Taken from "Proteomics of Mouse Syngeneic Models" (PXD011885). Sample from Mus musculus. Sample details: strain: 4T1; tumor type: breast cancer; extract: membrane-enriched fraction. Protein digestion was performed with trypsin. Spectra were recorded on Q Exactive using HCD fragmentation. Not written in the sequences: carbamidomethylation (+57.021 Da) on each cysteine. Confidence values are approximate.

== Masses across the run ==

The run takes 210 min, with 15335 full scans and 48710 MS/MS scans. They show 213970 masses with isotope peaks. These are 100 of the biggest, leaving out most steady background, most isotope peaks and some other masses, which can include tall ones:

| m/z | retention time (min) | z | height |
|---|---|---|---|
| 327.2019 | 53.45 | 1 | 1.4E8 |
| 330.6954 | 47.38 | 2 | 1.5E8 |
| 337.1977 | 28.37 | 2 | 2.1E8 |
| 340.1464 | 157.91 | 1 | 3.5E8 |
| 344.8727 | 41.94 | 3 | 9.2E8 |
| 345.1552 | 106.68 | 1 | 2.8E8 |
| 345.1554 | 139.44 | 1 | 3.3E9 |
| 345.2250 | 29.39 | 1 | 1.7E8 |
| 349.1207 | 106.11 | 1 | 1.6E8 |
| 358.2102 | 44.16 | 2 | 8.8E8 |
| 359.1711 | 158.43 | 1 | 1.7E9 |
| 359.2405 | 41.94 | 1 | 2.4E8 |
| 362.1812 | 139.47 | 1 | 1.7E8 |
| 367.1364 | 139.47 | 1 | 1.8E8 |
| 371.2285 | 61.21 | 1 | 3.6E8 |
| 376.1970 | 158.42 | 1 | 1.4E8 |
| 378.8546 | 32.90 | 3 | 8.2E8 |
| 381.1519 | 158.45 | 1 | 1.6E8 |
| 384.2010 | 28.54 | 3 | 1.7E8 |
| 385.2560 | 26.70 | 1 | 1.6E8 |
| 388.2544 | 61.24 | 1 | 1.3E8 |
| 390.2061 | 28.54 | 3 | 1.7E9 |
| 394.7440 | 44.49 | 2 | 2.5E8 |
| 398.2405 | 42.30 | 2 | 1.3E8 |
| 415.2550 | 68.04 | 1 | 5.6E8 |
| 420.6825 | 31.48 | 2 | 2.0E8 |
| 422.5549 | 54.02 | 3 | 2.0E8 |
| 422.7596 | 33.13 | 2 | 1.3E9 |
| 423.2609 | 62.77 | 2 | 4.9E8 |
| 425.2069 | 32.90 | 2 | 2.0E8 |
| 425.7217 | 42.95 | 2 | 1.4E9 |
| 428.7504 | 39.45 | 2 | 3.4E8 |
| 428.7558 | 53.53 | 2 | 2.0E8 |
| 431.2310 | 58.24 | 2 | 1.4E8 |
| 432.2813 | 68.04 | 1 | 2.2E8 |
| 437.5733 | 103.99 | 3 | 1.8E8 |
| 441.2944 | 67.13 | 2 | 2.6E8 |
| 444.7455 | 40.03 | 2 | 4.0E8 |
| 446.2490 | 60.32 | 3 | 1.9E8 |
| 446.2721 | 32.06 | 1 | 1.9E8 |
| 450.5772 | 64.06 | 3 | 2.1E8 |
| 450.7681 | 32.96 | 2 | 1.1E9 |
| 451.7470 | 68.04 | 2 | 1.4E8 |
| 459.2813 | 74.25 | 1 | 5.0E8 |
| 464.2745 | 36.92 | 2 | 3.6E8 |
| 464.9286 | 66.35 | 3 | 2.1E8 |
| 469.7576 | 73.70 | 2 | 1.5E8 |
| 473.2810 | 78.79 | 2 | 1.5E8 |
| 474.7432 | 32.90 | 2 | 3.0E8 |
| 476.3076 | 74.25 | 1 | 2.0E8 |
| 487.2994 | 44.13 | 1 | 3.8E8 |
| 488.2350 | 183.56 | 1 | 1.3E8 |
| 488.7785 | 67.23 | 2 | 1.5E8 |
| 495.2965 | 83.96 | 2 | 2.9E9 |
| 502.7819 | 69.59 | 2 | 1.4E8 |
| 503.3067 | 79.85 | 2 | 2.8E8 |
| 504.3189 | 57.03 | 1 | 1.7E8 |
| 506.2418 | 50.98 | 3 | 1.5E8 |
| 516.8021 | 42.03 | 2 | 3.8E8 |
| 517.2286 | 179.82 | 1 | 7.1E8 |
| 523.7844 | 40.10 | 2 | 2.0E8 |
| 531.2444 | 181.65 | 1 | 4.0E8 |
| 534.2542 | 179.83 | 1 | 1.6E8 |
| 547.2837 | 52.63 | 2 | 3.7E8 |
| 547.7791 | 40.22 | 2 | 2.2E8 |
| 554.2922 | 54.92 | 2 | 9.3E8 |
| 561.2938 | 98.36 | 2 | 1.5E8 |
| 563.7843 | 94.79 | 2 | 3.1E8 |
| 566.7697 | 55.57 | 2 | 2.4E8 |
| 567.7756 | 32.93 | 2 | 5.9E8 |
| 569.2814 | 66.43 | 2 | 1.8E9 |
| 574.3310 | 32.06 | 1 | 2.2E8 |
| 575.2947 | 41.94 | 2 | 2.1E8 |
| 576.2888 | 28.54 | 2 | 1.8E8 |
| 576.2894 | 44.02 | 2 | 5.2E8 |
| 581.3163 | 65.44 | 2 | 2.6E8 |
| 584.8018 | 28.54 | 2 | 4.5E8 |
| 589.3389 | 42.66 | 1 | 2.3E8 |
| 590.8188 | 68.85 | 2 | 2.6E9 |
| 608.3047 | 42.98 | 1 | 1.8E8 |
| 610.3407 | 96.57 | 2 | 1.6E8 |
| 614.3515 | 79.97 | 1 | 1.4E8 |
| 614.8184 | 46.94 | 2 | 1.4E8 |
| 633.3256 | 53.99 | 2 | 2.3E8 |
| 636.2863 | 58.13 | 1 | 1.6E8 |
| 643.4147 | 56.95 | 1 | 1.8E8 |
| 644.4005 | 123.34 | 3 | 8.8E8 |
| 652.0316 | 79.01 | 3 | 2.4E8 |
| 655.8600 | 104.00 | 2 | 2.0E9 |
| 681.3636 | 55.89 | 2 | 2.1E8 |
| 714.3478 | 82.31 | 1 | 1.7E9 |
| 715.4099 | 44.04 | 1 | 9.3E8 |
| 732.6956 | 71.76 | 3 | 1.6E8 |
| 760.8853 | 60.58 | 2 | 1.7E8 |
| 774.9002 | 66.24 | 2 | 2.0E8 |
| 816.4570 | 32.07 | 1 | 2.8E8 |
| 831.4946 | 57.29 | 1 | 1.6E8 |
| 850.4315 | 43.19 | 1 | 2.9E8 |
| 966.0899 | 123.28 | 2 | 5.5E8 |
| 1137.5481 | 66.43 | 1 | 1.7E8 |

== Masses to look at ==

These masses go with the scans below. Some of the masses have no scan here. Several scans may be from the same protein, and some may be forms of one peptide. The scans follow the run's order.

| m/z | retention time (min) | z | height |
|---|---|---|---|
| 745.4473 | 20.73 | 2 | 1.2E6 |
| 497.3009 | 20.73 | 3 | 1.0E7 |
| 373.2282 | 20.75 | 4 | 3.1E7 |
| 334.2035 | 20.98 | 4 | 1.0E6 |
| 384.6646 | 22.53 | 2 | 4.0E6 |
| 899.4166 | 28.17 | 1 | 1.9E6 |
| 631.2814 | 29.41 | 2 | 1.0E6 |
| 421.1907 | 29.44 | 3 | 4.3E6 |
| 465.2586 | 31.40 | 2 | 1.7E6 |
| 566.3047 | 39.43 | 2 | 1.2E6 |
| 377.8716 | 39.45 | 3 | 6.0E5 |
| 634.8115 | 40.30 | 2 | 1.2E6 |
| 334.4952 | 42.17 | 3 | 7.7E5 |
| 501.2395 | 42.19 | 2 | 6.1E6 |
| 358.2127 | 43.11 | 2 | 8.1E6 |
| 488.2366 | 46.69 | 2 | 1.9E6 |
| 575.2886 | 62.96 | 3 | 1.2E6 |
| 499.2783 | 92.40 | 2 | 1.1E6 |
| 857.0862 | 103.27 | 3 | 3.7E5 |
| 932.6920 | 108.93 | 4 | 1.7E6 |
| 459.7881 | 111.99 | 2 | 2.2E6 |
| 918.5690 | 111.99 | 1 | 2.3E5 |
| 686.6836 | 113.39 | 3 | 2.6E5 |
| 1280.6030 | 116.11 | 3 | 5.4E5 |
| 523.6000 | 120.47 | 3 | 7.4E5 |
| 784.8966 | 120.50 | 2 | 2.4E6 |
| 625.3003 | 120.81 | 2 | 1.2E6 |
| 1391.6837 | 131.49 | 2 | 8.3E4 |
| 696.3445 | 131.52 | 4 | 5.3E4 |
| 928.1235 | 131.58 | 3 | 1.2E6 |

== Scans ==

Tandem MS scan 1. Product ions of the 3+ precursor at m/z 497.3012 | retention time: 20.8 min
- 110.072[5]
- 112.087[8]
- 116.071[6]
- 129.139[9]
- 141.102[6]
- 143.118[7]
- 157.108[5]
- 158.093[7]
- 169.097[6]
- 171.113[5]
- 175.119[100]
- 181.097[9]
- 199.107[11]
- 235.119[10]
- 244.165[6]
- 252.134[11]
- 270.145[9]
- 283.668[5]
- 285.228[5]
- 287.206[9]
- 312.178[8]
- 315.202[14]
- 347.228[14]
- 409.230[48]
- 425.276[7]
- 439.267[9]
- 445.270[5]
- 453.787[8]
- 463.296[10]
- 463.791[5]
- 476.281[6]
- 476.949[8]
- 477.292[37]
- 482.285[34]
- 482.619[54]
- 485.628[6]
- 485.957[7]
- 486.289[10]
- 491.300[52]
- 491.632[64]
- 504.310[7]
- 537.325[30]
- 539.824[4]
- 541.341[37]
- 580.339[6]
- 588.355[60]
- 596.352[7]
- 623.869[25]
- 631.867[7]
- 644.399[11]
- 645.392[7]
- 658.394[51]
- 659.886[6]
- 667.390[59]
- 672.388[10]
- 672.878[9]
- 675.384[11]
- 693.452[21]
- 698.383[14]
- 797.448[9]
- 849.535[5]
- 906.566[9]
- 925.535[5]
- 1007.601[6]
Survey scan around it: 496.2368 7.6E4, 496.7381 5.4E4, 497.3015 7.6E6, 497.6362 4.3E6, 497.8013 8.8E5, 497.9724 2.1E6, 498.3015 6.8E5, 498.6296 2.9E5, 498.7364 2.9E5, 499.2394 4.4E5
Peak labels: Imm-R-NH3 112.087, y1-H2O+ 157.108, y1-NH3+ 158.093, y1+ 175.119, y8-NH3++ 445.270, y8++ 453.787, precursor-H2O+++ 491.300, precursor-NH3+++ 491.632, y9++ 504.310, y10++ 539.824, b13++ 658.394, y8+ 906.566, y9+ 1007.601
Call: LVAQATSGAKFLKR
Confidence: 90%
Protein: Spermatogenesis-associated protein 20 (Spata20, Q80YT5)

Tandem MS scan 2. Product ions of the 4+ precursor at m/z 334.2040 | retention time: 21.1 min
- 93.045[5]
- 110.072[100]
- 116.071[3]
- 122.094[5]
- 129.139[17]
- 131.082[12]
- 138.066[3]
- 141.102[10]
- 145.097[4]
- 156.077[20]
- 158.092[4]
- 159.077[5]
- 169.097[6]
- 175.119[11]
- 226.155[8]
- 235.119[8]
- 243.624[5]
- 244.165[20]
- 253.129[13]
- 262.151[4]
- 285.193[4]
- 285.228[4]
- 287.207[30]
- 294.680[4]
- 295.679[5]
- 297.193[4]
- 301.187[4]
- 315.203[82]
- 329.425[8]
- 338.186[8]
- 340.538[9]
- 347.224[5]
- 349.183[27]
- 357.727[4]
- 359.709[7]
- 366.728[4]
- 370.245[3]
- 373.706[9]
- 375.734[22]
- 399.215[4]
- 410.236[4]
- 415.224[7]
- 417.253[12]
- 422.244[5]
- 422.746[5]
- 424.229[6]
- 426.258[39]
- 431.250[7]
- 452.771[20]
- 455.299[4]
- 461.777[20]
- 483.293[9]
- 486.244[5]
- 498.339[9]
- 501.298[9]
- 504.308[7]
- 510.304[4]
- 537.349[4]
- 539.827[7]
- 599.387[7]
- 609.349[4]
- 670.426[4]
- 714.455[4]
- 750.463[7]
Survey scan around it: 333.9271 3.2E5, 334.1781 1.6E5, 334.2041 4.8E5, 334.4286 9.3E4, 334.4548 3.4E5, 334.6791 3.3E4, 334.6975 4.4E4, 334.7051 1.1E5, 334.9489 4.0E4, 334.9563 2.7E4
Against scan 1, the neutral mass is about 156.09 Da lighter. Shifted by that mass, divided by the ion's charge: that scan's y8+ to 750.463 (y7+ here), y8++ to 375.734 (y7++ here), y9++ to 426.258 (y8++ here), y10++ to 461.777 (y9++ here).
Peak labels: y7-H2O++ 366.728, y7++ 375.734, y8-H2O++ 417.253, y8++ 426.258, y9-H2O++ 452.771, y9++ 461.777, b5+ 483.293, y7+ 750.463
Call: LVAQATSGAKFLK
Confidence: 75%
Protein: Spermatogenesis-associated protein 20 (Spata20, Q80YT5), if the peptide is right

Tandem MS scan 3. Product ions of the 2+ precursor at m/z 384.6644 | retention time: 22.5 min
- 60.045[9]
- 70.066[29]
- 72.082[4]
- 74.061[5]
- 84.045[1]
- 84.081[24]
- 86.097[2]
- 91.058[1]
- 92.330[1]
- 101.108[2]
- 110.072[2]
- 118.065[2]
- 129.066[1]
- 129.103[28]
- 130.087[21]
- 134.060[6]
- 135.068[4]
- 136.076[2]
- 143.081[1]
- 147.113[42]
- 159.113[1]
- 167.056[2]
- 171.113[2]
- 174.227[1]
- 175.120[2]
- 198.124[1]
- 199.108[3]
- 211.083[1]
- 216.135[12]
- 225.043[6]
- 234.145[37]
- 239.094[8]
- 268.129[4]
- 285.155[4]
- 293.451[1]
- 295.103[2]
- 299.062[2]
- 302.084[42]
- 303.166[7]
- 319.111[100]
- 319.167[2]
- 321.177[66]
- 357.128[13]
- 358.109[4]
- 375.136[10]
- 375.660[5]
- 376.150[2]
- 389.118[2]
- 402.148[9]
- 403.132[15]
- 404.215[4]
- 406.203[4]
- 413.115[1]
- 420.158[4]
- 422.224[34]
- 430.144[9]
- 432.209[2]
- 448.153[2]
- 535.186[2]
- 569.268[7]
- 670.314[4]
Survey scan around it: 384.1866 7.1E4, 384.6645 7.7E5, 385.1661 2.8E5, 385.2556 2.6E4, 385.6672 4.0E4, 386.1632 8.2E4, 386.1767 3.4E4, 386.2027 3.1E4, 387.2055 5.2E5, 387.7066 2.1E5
Peak labels: Imm-S 60.045, Imm-T 74.061, Imm-E-H2O 84.045, Imm-K-NH3 84.081, Imm-K 101.108, y1-H2O+ 129.103, y1-NH3+ 130.087, y1+ 147.113, y2-H2O+ 216.135, y2+ 234.145, y3-H2O+ 303.166, b3+ 319.111, y3+ 321.177, precursor-H2O++ 375.660, precursor-NH3++ 376.150, a4+ 420.158, b4-H2O+ 430.144, y4-H2O+ 432.209, b4+ 448.153, b5+ 535.186
Call: CGTESSK
Confidence: 75%
Protein: Phosphoglycerate kinase 1 (Pgk1, P09411), if the peptide is right

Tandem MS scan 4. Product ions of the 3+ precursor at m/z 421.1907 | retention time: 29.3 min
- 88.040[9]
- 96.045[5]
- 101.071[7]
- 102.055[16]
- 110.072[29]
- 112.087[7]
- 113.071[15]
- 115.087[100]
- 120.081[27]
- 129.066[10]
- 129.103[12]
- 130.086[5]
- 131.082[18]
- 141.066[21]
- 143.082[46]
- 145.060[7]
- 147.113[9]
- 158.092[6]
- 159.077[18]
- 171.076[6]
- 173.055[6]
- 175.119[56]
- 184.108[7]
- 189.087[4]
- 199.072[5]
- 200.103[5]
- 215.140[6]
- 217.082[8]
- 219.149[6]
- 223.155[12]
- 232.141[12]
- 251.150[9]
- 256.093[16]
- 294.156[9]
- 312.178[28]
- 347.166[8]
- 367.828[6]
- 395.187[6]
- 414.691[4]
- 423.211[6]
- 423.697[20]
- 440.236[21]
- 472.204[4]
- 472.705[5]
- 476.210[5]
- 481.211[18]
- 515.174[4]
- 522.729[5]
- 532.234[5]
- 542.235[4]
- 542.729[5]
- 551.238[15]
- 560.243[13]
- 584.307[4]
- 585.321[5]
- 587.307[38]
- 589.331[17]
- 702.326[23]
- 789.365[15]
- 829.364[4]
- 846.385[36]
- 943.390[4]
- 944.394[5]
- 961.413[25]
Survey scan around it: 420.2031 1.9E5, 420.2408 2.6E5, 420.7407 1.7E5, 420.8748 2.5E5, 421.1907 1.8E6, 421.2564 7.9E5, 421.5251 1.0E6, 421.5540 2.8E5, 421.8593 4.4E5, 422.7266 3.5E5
Peak labels: Imm-D 88.040, Imm-Q 101.071, Imm-H 110.072, Imm-R-NH3 112.087, a2+ 115.087, Imm-F 120.081, int AG 129.066, int GT-CO 131.082, int GT-H2O 141.066, b2+ 143.082, int GS 145.060, y1-NH3+ 158.092, int GT 159.077, int DG 173.055, y1+ 175.119, int TD-CO 189.087, int TD-H2O 199.072, b3+ 200.103, int TD 217.082, y4++ 294.156, y2+ 312.178, y6++ 395.187, y7-H2O++ 414.691, y3-NH3+ 423.211, y7++ 423.697, y3+ 440.236, y8-H2O++ 472.204, y8-H2O++ isotope 472.705, y8++ 481.211, y9-H2O++ 522.729, y10-H2O++ 551.238, y10++ 560.243, y4+ 587.307, y5+ 702.326, y6+ 789.365, y7-NH3+ 829.364, y7+ 846.385, y8-NH3+ 944.394, y8+ 961.413
Call: AAGTDGSDFQHR
Confidence: 99%
Protein: Protein jagunal homolog 1 (Jagn1, Q5XKN4)

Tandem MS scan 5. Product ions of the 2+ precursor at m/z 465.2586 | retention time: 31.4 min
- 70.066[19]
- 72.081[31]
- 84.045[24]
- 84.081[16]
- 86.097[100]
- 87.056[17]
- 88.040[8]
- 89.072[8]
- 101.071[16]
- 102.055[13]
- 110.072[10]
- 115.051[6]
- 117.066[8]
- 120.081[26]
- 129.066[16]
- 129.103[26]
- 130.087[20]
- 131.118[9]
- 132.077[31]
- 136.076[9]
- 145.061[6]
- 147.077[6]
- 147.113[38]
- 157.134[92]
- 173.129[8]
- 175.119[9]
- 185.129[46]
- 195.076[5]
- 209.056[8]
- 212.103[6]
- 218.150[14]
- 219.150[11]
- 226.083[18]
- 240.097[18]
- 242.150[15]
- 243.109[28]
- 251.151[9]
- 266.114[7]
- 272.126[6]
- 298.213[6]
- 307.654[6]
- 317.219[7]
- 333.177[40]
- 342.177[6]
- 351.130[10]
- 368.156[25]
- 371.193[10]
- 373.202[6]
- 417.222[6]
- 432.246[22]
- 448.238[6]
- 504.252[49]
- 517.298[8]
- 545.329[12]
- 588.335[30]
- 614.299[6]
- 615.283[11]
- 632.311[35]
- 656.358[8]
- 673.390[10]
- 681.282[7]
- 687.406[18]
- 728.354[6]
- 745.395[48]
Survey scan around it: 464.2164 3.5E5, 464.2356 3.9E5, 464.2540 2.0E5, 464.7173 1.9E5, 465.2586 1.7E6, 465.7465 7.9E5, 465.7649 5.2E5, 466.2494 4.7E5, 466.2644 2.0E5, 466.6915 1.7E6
Peak labels: Imm-V 72.081, Imm-E-H2O 84.045, Imm-K-NH3 84.081, a1+ 87.056, Imm-Q 101.071, Imm-E 102.055, y1-H2O+ 129.103, y1-NH3+ 130.087, y1+ 147.113, y2+ 218.150, b2-NH3+ 226.083, int VAA 242.150, b2+ 243.109, int AAE 272.126, y3+ 317.219, b3+ 342.177, int VAAE 371.193, y5+ 517.298, y6+ 588.335, y7+ 687.406
Call: NQVAAEVAK
Confidence: 99%
Protein: Methionine--tRNA ligase, cytoplasmic (Mars1, Q68FL6)

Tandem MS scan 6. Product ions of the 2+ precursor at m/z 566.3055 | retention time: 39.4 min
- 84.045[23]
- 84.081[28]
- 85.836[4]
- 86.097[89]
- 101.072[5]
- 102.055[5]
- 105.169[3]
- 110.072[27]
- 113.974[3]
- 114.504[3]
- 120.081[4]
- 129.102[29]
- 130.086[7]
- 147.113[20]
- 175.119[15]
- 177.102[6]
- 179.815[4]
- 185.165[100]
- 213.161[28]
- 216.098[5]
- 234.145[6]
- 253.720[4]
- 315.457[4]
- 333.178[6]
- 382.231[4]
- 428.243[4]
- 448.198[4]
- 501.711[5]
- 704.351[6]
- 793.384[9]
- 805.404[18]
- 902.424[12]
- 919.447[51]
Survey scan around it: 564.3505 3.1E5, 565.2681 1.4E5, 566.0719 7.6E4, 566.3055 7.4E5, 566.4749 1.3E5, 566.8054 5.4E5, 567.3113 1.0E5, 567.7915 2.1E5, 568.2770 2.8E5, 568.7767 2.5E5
Peak labels: Imm-E-H2O 84.045, Imm-K-NH3 84.081, Imm-L/I 86.097, Imm-E 102.055, y1-H2O+ 129.102, y1-NH3+ 130.086, y1+ 147.113, a2+ 185.165, b2+ 213.161, int NT 216.098, y2+ 234.145, y6+ 704.351, y7+ 805.404, y8-NH3+ 902.424, y8+ 919.447
Call: LVNTNENLSK
Confidence: 99%
Protein: Vesicle transport through interaction with t-SNAREs homolog 1B (Vti1b, O88384)

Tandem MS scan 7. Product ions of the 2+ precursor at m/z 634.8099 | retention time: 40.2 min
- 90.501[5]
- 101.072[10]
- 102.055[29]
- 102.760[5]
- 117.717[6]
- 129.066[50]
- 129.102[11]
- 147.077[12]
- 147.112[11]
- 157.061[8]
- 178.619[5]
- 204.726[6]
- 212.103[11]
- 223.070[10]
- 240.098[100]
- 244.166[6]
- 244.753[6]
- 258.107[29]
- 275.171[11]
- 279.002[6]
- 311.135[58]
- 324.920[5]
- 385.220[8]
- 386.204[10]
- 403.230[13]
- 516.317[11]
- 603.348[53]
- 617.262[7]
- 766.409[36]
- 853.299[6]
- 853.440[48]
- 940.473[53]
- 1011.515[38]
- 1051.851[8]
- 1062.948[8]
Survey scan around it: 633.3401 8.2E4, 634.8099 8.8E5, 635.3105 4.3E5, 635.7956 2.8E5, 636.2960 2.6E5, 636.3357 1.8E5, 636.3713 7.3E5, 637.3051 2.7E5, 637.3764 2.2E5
Peak labels: Imm-Q 101.072, a1+ 102.055, y1-H2O+ 129.102, y1+ 147.112, b2-H2O+ 240.098, b2+ 258.107, y2+ 275.171, b3-H2O+ 311.135, y3-H2O+ 385.220, y3-NH3+ 386.204, y3+ 403.230, y4+ 516.317, y5+ 603.348, y6+ 766.409, y7+ 853.440, y8+ 940.473, y9+ 1011.515
Call: EQASSYSLQQK
Confidence: 99%
Protein: Mitochondrial potassium channel (Ccdc51, Q3URS9)

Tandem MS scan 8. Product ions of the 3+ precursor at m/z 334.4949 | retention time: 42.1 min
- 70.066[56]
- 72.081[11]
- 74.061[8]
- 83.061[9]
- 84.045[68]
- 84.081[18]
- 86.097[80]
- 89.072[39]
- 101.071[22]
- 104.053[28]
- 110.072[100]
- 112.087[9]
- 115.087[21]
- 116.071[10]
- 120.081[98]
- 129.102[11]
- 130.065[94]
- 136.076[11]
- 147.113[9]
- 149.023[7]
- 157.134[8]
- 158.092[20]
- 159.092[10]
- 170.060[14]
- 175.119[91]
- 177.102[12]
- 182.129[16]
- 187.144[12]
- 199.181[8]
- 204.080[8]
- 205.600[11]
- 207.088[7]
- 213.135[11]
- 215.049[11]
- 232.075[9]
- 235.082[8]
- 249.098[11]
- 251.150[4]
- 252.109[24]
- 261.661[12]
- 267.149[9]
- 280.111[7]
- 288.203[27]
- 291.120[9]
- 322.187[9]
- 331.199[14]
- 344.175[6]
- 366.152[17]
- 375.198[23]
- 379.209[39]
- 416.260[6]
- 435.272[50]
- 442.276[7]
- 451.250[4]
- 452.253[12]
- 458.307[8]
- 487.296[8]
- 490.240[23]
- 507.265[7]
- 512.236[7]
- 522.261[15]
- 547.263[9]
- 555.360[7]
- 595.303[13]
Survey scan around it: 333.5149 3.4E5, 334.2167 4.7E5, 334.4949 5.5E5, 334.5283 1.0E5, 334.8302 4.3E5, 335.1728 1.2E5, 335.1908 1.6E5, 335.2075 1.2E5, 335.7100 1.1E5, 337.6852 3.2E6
Peak labels: Imm-Q-NH3 84.045, Imm-Q 101.071, Imm-H 110.072, Imm-R-NH3 112.087, Imm-F 120.081, y1-NH3+ 158.092, Imm-W 159.092, y1+ 175.119, b2-NH3+ 235.082, b2+ 252.109, y2+ 322.187, y3+ 379.209, y4-NH3+ 490.240, y4+ 507.265, y5-NH3+ 547.263
Call: HNWGQGFR
Confidence: 99%
Protein: Derlin-1 (Derl1, Q99J56)

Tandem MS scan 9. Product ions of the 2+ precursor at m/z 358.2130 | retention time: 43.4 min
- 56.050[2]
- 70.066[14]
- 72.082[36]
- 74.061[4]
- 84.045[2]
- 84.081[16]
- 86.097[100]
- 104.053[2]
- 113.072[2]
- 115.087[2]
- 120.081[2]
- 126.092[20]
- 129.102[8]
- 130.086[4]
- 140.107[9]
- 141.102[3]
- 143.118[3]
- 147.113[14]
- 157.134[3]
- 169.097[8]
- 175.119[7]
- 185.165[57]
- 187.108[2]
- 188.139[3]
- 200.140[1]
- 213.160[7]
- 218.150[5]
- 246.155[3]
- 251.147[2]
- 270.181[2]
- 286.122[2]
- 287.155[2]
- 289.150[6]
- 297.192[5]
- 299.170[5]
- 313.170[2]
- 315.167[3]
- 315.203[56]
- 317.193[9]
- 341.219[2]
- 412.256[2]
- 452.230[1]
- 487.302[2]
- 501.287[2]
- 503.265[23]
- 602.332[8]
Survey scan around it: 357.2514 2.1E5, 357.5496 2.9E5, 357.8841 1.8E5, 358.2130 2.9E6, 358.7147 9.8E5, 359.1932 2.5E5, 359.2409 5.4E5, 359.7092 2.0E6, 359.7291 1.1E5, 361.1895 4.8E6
Peak labels: Imm-P 70.066, Imm-V 72.082, Imm-K-NH3 84.081, Imm-L/I 86.097, Imm-M 104.053, y1-H2O+ 129.102, y1-NH3+ 130.086, int PA-CO 141.102, y1+ 147.113, int PA 169.097, a2+ 185.165, y2-H2O+ 200.140, b2+ 213.160, y2+ 218.150, b3+ 270.181, int GMP 286.122, y3-H2O+ 297.192, y3+ 315.203, y5+ 503.265, y6+ 602.332
Call: LVGMPAK
Confidence: 99%
Protein: Stress-70 protein, mitochondrial (Hspa9, P38647)

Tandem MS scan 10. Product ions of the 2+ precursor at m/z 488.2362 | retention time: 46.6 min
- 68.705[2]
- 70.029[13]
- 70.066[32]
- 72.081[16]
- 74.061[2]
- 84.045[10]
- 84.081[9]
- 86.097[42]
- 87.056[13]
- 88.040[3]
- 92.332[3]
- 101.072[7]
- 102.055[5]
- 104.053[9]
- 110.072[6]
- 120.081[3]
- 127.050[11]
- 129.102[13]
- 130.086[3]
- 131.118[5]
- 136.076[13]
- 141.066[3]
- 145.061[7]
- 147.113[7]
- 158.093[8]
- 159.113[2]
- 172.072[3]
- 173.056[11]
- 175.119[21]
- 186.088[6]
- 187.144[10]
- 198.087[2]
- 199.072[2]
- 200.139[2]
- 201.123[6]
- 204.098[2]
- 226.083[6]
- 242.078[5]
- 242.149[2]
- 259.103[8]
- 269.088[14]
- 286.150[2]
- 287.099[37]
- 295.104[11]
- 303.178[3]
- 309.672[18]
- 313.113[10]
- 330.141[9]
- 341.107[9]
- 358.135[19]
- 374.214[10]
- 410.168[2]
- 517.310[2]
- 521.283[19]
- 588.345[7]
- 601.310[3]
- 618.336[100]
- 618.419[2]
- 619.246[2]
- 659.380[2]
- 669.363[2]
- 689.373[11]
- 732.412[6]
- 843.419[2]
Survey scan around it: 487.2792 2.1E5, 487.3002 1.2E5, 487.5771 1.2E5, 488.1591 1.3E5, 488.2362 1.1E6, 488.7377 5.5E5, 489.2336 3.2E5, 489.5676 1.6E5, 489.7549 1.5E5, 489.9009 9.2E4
Peak labels: no assignments
Call: no confident match

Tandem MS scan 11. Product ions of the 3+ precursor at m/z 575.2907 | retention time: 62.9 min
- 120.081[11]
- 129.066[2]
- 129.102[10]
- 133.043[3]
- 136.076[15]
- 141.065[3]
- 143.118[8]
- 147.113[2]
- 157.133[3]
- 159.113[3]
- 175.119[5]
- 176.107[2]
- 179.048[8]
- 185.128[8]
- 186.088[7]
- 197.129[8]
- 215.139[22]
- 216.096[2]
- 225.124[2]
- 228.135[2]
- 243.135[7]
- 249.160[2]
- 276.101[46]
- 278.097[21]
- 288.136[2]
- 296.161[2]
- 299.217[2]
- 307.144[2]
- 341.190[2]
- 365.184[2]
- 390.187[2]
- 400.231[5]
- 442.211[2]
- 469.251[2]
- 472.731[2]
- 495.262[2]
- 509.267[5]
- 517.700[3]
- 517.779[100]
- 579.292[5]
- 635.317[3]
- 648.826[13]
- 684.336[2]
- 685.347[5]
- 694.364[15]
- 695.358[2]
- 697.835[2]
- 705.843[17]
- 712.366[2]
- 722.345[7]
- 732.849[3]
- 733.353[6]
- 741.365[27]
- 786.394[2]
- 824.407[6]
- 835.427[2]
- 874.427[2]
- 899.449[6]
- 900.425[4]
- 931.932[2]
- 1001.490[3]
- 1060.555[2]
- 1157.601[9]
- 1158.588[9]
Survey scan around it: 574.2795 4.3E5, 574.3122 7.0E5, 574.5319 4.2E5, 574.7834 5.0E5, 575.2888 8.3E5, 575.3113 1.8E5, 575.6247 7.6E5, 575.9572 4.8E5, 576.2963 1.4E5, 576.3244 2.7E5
Peak labels: Imm-F 120.081, int LA-CO 157.133, y1+ 175.119, int LA 185.128, int AN 186.088, a2+ 215.139, b2-H2O+ 225.124, b2+ 243.135, b3-H2O+ 296.161, int PSR 341.190, y9++ 469.251, y10-NH3++ 509.267, y10++ 517.779, y12++ 648.826, y7+ 694.364, y13++ 705.843, y14-NH3++ 732.849, y14++ 741.365
Call: ELANFDPSRPGPPNGR
Confidence: 90%
Protein: Lipolysis-stimulated lipoprotein receptor (Lsr, Q99KG5)

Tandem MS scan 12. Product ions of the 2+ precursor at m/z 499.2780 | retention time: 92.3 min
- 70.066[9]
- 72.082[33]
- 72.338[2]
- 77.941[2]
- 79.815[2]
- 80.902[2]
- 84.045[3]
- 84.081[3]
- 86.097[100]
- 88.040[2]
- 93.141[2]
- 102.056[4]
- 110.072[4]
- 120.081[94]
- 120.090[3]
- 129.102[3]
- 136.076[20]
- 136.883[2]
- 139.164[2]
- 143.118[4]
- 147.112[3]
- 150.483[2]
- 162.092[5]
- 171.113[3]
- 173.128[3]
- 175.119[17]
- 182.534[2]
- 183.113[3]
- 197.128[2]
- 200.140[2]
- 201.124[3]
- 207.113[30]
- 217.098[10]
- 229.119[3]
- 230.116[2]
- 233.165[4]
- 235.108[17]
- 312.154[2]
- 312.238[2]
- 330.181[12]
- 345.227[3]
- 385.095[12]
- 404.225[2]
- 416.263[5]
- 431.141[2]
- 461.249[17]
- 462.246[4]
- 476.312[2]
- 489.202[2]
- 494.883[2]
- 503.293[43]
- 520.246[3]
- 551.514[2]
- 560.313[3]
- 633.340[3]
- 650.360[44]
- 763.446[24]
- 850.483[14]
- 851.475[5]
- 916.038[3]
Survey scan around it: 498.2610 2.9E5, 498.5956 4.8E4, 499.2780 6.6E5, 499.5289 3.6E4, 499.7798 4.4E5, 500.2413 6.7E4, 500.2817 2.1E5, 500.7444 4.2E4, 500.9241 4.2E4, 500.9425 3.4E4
Peak labels: Imm-V 72.082, Imm-L/I 86.097, Imm-F 120.081, int AV-CO 143.118, int AV 171.113, int SL-CO 173.128, y1+ 175.119, int SL-H2O 183.113, int SL 201.124, a2+ 207.113, b2-H2O+ 217.098, b2+ 235.108, b3-H2O+ 330.181, y3+ 345.227, y4+ 416.263, y5+ 503.293, y6-NH3+ 633.340, y6+ 650.360, y7+ 763.446, y8+ 850.483
Call: FSLFSAAVR
Confidence: 99%
Protein: Mitochondrial potassium channel (Ccdc51, Q3URS9) (or a close relative)

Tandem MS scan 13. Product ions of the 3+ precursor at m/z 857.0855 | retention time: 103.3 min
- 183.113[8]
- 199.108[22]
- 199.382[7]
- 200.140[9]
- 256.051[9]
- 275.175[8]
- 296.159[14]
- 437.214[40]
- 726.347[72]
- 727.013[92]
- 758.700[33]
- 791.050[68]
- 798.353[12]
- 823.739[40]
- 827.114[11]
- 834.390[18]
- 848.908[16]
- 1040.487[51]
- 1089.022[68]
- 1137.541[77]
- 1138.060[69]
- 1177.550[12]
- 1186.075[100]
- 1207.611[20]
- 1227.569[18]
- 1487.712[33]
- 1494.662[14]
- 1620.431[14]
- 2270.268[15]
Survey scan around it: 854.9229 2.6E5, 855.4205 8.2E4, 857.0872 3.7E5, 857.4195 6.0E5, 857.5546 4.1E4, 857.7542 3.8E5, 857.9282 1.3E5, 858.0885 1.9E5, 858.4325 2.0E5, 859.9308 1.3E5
Peak labels: b2+ 199.108, b3+ 296.159, y3+ 437.214, y20+++ 758.700, y21+++ 791.050, y14++ 834.390, y18++ 1040.487, y19++ 1089.022, y20++ 1137.541, y21-NH3++ 1177.550, y21++ 1186.075
Call: TPPPPPAMIPMRPPYGYPGDFDR
Confidence: 90%
Protein: Lipolysis-stimulated lipoprotein receptor (Lsr, Q99KG5)

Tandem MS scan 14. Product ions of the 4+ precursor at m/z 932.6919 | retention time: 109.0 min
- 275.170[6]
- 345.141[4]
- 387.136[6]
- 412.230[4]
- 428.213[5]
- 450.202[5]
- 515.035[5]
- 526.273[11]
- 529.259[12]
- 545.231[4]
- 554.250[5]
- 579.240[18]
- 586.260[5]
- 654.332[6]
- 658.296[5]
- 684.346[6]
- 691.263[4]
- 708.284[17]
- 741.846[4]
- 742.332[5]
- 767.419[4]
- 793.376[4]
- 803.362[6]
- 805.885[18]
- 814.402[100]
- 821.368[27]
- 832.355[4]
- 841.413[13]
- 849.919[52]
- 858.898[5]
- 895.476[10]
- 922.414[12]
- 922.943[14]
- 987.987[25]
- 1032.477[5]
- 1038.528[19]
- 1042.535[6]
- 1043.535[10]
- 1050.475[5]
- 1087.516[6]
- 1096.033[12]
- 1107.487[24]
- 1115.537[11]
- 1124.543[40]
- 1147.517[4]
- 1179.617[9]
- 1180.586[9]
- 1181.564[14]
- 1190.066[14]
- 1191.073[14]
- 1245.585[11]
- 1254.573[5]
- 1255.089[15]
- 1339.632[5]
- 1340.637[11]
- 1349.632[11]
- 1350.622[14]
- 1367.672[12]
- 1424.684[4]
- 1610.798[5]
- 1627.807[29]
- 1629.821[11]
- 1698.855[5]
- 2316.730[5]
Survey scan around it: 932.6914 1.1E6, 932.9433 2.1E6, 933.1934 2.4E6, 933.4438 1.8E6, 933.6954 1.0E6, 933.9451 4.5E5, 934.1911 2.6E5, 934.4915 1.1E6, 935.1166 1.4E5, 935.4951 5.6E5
Peak labels: y2+ 275.170, int SQE 345.141, y3+ 412.230, int QGLE 428.213, b4+ 450.202, y4+ 526.273, b5+ 579.240, int PYSTH 586.260, y5+ 654.332, y11++ 684.346, b6-NH3+ 691.263, b6+ 708.284, y6+ 767.419, a7+ 793.376, b7-H2O+ 803.362, y13-NH3++ 805.885, y13++ 814.402, b7+ 821.368, y14-NH3++ 841.413, y14++ 849.919, y7+ 895.476, b8+ 922.414, y15-NH3++ 922.943, y16++ 987.987, b9-H2O+ 1032.477, y17++ 1038.528, y8+ 1042.535, b9+ 1050.475, y18-NH3++ 1087.516, y18++ 1096.033, b10+ 1107.487, y19-H2O++ 1115.537, y19++ 1124.543, y9+ 1179.617, y20-NH3++ 1181.564, y20++ 1190.066, y21-H2O++ 1245.585, y21++ 1254.573, y23++ 1339.632, b12+ 1349.632, y11+ 1367.672, y13-NH3+ 1610.798, y13+ 1627.807, y14+ 1698.855
Call: AYSQEEITQGLEMGDTLYAPYSTHFQLQNHQK
Confidence: 99%
Protein: Retinoic acid-induced protein 3 (Gprc5a, Q8BHL4)

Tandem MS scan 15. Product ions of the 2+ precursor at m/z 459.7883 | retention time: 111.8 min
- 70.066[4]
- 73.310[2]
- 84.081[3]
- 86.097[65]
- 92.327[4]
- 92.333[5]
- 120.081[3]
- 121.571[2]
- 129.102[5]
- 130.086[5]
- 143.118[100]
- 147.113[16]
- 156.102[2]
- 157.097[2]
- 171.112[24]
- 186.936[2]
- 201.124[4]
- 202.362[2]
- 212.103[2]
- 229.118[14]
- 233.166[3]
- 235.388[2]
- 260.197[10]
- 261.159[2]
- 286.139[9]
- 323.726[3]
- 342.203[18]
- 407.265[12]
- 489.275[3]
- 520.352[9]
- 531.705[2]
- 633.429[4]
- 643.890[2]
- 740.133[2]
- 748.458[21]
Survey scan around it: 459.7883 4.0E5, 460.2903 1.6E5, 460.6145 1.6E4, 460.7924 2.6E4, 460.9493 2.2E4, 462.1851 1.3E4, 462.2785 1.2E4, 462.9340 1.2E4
Peak labels: Imm-K-NH3 84.081, Imm-L/I 86.097, Imm-F 120.081, y1-H2O+ 129.102, y1-NH3+ 130.086, a2+ 143.118, y1+ 147.113, b2+ 171.112, int LD-CO 201.124, int LD 229.118, int LF-CO 233.166, y2+ 260.197, int LF 261.159, b3+ 286.139, int LDL 342.203, y3+ 407.265, y4+ 520.352, y5+ 633.429, y6+ 748.458
Call: GLDLLFLK
Confidence: 99%
Protein: MLV-related proviral Env polyprotein (P10404) (or a close relative)

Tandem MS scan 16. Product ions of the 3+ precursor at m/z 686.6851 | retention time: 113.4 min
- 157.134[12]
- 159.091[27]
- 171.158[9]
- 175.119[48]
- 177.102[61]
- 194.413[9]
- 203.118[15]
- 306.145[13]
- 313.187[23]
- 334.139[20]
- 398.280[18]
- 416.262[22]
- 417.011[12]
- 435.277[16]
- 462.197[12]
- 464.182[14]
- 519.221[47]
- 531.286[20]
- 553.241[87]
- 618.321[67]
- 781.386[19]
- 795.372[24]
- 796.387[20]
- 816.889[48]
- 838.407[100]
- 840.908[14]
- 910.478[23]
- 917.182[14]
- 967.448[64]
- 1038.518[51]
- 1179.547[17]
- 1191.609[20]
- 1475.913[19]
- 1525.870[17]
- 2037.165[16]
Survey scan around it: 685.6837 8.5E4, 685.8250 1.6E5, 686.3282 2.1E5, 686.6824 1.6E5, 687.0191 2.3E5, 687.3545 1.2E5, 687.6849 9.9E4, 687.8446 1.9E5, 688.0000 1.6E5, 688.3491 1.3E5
Peak labels: a2+ 157.134, Imm-W 159.091, y1+ 175.119, int AIGA 313.187, y3+ 416.262, y4+ 531.286, int PPGWD 553.241, y5+ 618.321, y6+ 781.386, y14++ 816.889, y7+ 838.407, y8+ 967.448
Call: LAIGAPPGWDLEGYSDIQR
Confidence: 90%
Protein: Envelope protein (F630007L15Rik, Q3U4K5)

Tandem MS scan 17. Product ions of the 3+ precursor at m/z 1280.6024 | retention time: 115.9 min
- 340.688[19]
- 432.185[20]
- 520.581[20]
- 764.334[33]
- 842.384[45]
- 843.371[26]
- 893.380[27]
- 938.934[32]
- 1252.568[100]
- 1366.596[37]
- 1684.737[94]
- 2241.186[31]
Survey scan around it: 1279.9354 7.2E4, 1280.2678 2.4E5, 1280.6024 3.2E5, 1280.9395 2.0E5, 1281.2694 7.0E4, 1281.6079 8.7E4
Peak labels: int NPGY 432.185, y6+ 764.334, y14++ 842.384, y7+ 893.380, y10+ 1252.568, y11+ 1366.596
Call: VADAFSPASVDNQLNAQLAAGNPGYNPYVECQDSVR with an M+2 precursor
Confidence: 50%
Protein: Lipolysis-stimulated lipoprotein receptor (Lsr, Q99KG5), if the peptide is right

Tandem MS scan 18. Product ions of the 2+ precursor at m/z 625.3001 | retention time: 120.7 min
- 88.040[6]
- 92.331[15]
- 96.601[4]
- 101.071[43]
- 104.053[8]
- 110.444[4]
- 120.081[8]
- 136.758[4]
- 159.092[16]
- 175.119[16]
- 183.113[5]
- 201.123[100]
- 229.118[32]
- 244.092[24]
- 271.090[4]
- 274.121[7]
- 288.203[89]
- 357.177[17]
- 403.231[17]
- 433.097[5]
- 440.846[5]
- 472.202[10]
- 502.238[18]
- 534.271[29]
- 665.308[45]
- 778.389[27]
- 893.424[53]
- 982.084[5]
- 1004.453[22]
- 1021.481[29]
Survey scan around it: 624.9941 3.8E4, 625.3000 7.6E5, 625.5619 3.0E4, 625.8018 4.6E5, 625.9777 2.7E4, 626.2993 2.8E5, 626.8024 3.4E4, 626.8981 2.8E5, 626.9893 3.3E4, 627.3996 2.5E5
Peak labels: a1+ 88.040, Imm-Q 101.071, Imm-M 104.053, y1+ 175.119, a2+ 201.123, b2+ 229.118, int QD 244.092, y2+ 288.203, b3+ 357.177, y3+ 403.231, b4+ 472.202, y8-H2O++ 502.238, y4+ 534.271, y5+ 665.308, y6+ 778.389, y7+ 893.424, y8-NH3+ 1004.453, y8+ 1021.481
Call: DLQDLMMDLR
Confidence: 99%
Protein: Mitochondrial potassium channel (Ccdc51, Q3URS9)

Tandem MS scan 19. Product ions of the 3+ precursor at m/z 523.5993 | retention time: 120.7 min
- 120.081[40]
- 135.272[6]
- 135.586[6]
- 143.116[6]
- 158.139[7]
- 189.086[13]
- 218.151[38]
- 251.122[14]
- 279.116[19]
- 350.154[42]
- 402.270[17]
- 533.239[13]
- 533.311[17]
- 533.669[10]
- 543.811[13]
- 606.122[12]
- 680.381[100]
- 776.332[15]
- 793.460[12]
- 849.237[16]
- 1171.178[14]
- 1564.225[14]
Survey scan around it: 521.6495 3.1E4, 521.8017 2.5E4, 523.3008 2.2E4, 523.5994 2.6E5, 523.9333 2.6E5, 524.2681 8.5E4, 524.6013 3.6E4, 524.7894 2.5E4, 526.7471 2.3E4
Peak labels: Imm-F 120.081, b2+ 189.086, y2+ 218.151, int FM-CO 251.122, int FM 279.116, int FMA 350.154, y4+ 402.270, b5+ 533.239, y5+ 533.311, y6+ 680.381, b7+ 776.332, y7+ 793.460
Call: TSMNVNEIFMAIAK
Confidence: 98%
Protein: Ras-related protein Rab-5A (Rab5a, Q9CQD1)

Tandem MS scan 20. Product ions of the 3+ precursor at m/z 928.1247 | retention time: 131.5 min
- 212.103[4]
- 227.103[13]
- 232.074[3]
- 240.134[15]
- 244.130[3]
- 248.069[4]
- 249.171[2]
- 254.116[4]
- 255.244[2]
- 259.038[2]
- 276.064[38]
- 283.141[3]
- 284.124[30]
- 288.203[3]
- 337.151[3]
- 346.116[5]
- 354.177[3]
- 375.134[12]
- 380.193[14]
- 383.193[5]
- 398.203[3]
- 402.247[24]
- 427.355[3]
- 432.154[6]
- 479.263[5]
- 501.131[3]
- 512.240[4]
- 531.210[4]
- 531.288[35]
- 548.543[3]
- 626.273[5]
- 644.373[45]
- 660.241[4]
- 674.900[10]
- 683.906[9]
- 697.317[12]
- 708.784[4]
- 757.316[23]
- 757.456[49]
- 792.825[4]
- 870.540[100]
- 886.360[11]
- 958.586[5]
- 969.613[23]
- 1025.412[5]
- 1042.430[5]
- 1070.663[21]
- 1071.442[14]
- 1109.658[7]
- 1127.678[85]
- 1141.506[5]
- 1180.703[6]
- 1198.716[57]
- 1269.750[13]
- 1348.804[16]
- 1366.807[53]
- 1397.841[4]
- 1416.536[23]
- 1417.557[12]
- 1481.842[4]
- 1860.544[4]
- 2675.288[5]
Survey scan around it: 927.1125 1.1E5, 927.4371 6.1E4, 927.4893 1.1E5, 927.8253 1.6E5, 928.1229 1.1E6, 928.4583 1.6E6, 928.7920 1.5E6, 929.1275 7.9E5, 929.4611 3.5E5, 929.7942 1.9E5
Peak labels: int NP 212.103, int PE 227.103, int AC 232.074, int PAA 240.134, a2+ 248.069, b2+ 276.064, int ANP 283.141, int GPE 284.124, y2+ 288.203, int NAC 346.116, int ANPA 354.177, b3+ 375.134, int VGPE 383.193, int PAAGT 398.203, y3+ 402.247, b4+ 432.154, y4+ 531.288, y5+ 644.373, y13-H2O++ 674.900, y13++ 683.906, b7+ 757.316, y6+ 757.456, y7+ 870.540, b8+ 886.360, y8+ 969.613, y9+ 1070.663, b10+ 1071.442, y10-H2O+ 1109.658, y10+ 1127.678, y11-H2O+ 1180.703, y11+ 1198.716, y12+ 1269.750, y13-H2O+ 1348.804, y13+ 1366.807
Call: DCVGPEVENACANPAAGTVILLENLR
Confidence: 99%
Protein: Phosphoglycerate kinase 1 (Pgk1, P09411)

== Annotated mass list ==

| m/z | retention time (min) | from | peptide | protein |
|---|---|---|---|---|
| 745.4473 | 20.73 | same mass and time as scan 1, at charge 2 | LVAQATSGAKFLKR | Spata20 |
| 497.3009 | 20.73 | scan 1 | LVAQATSGAKFLKR | Spata20 |
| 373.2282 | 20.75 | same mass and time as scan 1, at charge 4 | LVAQATSGAKFLKR | Spata20 |
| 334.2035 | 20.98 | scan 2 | LVAQATSGAKFLK (uncertain) | Spata20, if the peptide is right |
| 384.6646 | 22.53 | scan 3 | CGTESSK (uncertain) | Pgk1, if the peptide is right |
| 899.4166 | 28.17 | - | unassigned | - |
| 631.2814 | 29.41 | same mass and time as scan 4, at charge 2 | AAGTDGSDFQHR | Jagn1 |
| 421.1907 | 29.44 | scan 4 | AAGTDGSDFQHR | Jagn1 |
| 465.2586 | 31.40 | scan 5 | NQVAAEVAK | Mars1 |
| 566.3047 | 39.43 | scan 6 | LVNTNENLSK | Vti1b |
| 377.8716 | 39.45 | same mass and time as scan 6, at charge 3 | LVNTNENLSK | Vti1b |
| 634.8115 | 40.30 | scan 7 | EQASSYSLQQK | Ccdc51 |
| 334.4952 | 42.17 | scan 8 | HNWGQGFR | Derl1 |
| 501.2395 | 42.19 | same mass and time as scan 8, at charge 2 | HNWGQGFR | Derl1 |
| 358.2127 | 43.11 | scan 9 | LVGMPAK | Hspa9 |
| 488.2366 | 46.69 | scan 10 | unassigned | - |
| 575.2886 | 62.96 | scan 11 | ELANFDPSRPGPPNGR | Lsr |
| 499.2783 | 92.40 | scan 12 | FSLFSAAVR | Ccdc51 (or a close relative) |
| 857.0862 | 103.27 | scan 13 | TPPPPPAMIPMRPPYGYPGDFDR | Lsr |
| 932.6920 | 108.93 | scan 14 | AYSQEEITQGLEMGDTLYAPYSTHFQLQNHQK | Gprc5a |
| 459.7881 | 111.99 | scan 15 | GLDLLFLK | MLV-related proviral Env polyprotein (P10404) (or a close relative) |
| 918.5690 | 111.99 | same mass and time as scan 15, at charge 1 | GLDLLFLK | MLV-related proviral Env polyprotein (P10404) (or a close relative) |
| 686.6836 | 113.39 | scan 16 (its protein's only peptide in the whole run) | LAIGAPPGWDLEGYSDIQR | Envelope protein (Q3U4K5) (rests on one peptide) |
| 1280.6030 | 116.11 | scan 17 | VADAFSPASVDNQLNAQLAAGNPGYNPYVECQDSVR with an M+2 precursor (uncertain) | Lsr, if the peptide is right |
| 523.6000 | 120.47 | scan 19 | TSMNVNEIFMAIAK | Rab5a |
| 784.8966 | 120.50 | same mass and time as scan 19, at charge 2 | TSMNVNEIFMAIAK | Rab5a |
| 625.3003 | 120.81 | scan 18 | DLQDLMMDLR | Ccdc51 |
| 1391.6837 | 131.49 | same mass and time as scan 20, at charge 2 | DCVGPEVENACANPAAGTVILLENLR | Pgk1 |
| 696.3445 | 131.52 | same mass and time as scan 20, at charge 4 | DCVGPEVENACANPAAGTVILLENLR | Pgk1 |
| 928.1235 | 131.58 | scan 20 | DCVGPEVENACANPAAGTVILLENLR | Pgk1 |

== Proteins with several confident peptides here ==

- Scans 7, 12 and 18: 3 peptides of Mitochondrial potassium channel (Ccdc51, Q3URS9). These scans cover residues 176-184 and 247-267 of its 406 residues. 1 of the peptides could also come from a close relative.
- Scans 11 and 13: 2 peptides of Lipolysis-stimulated lipoprotein receptor (Lsr, Q99KG5). These scans cover residues 283-305 and 354-369 of its 594 residues. Scan 17 may belong here too.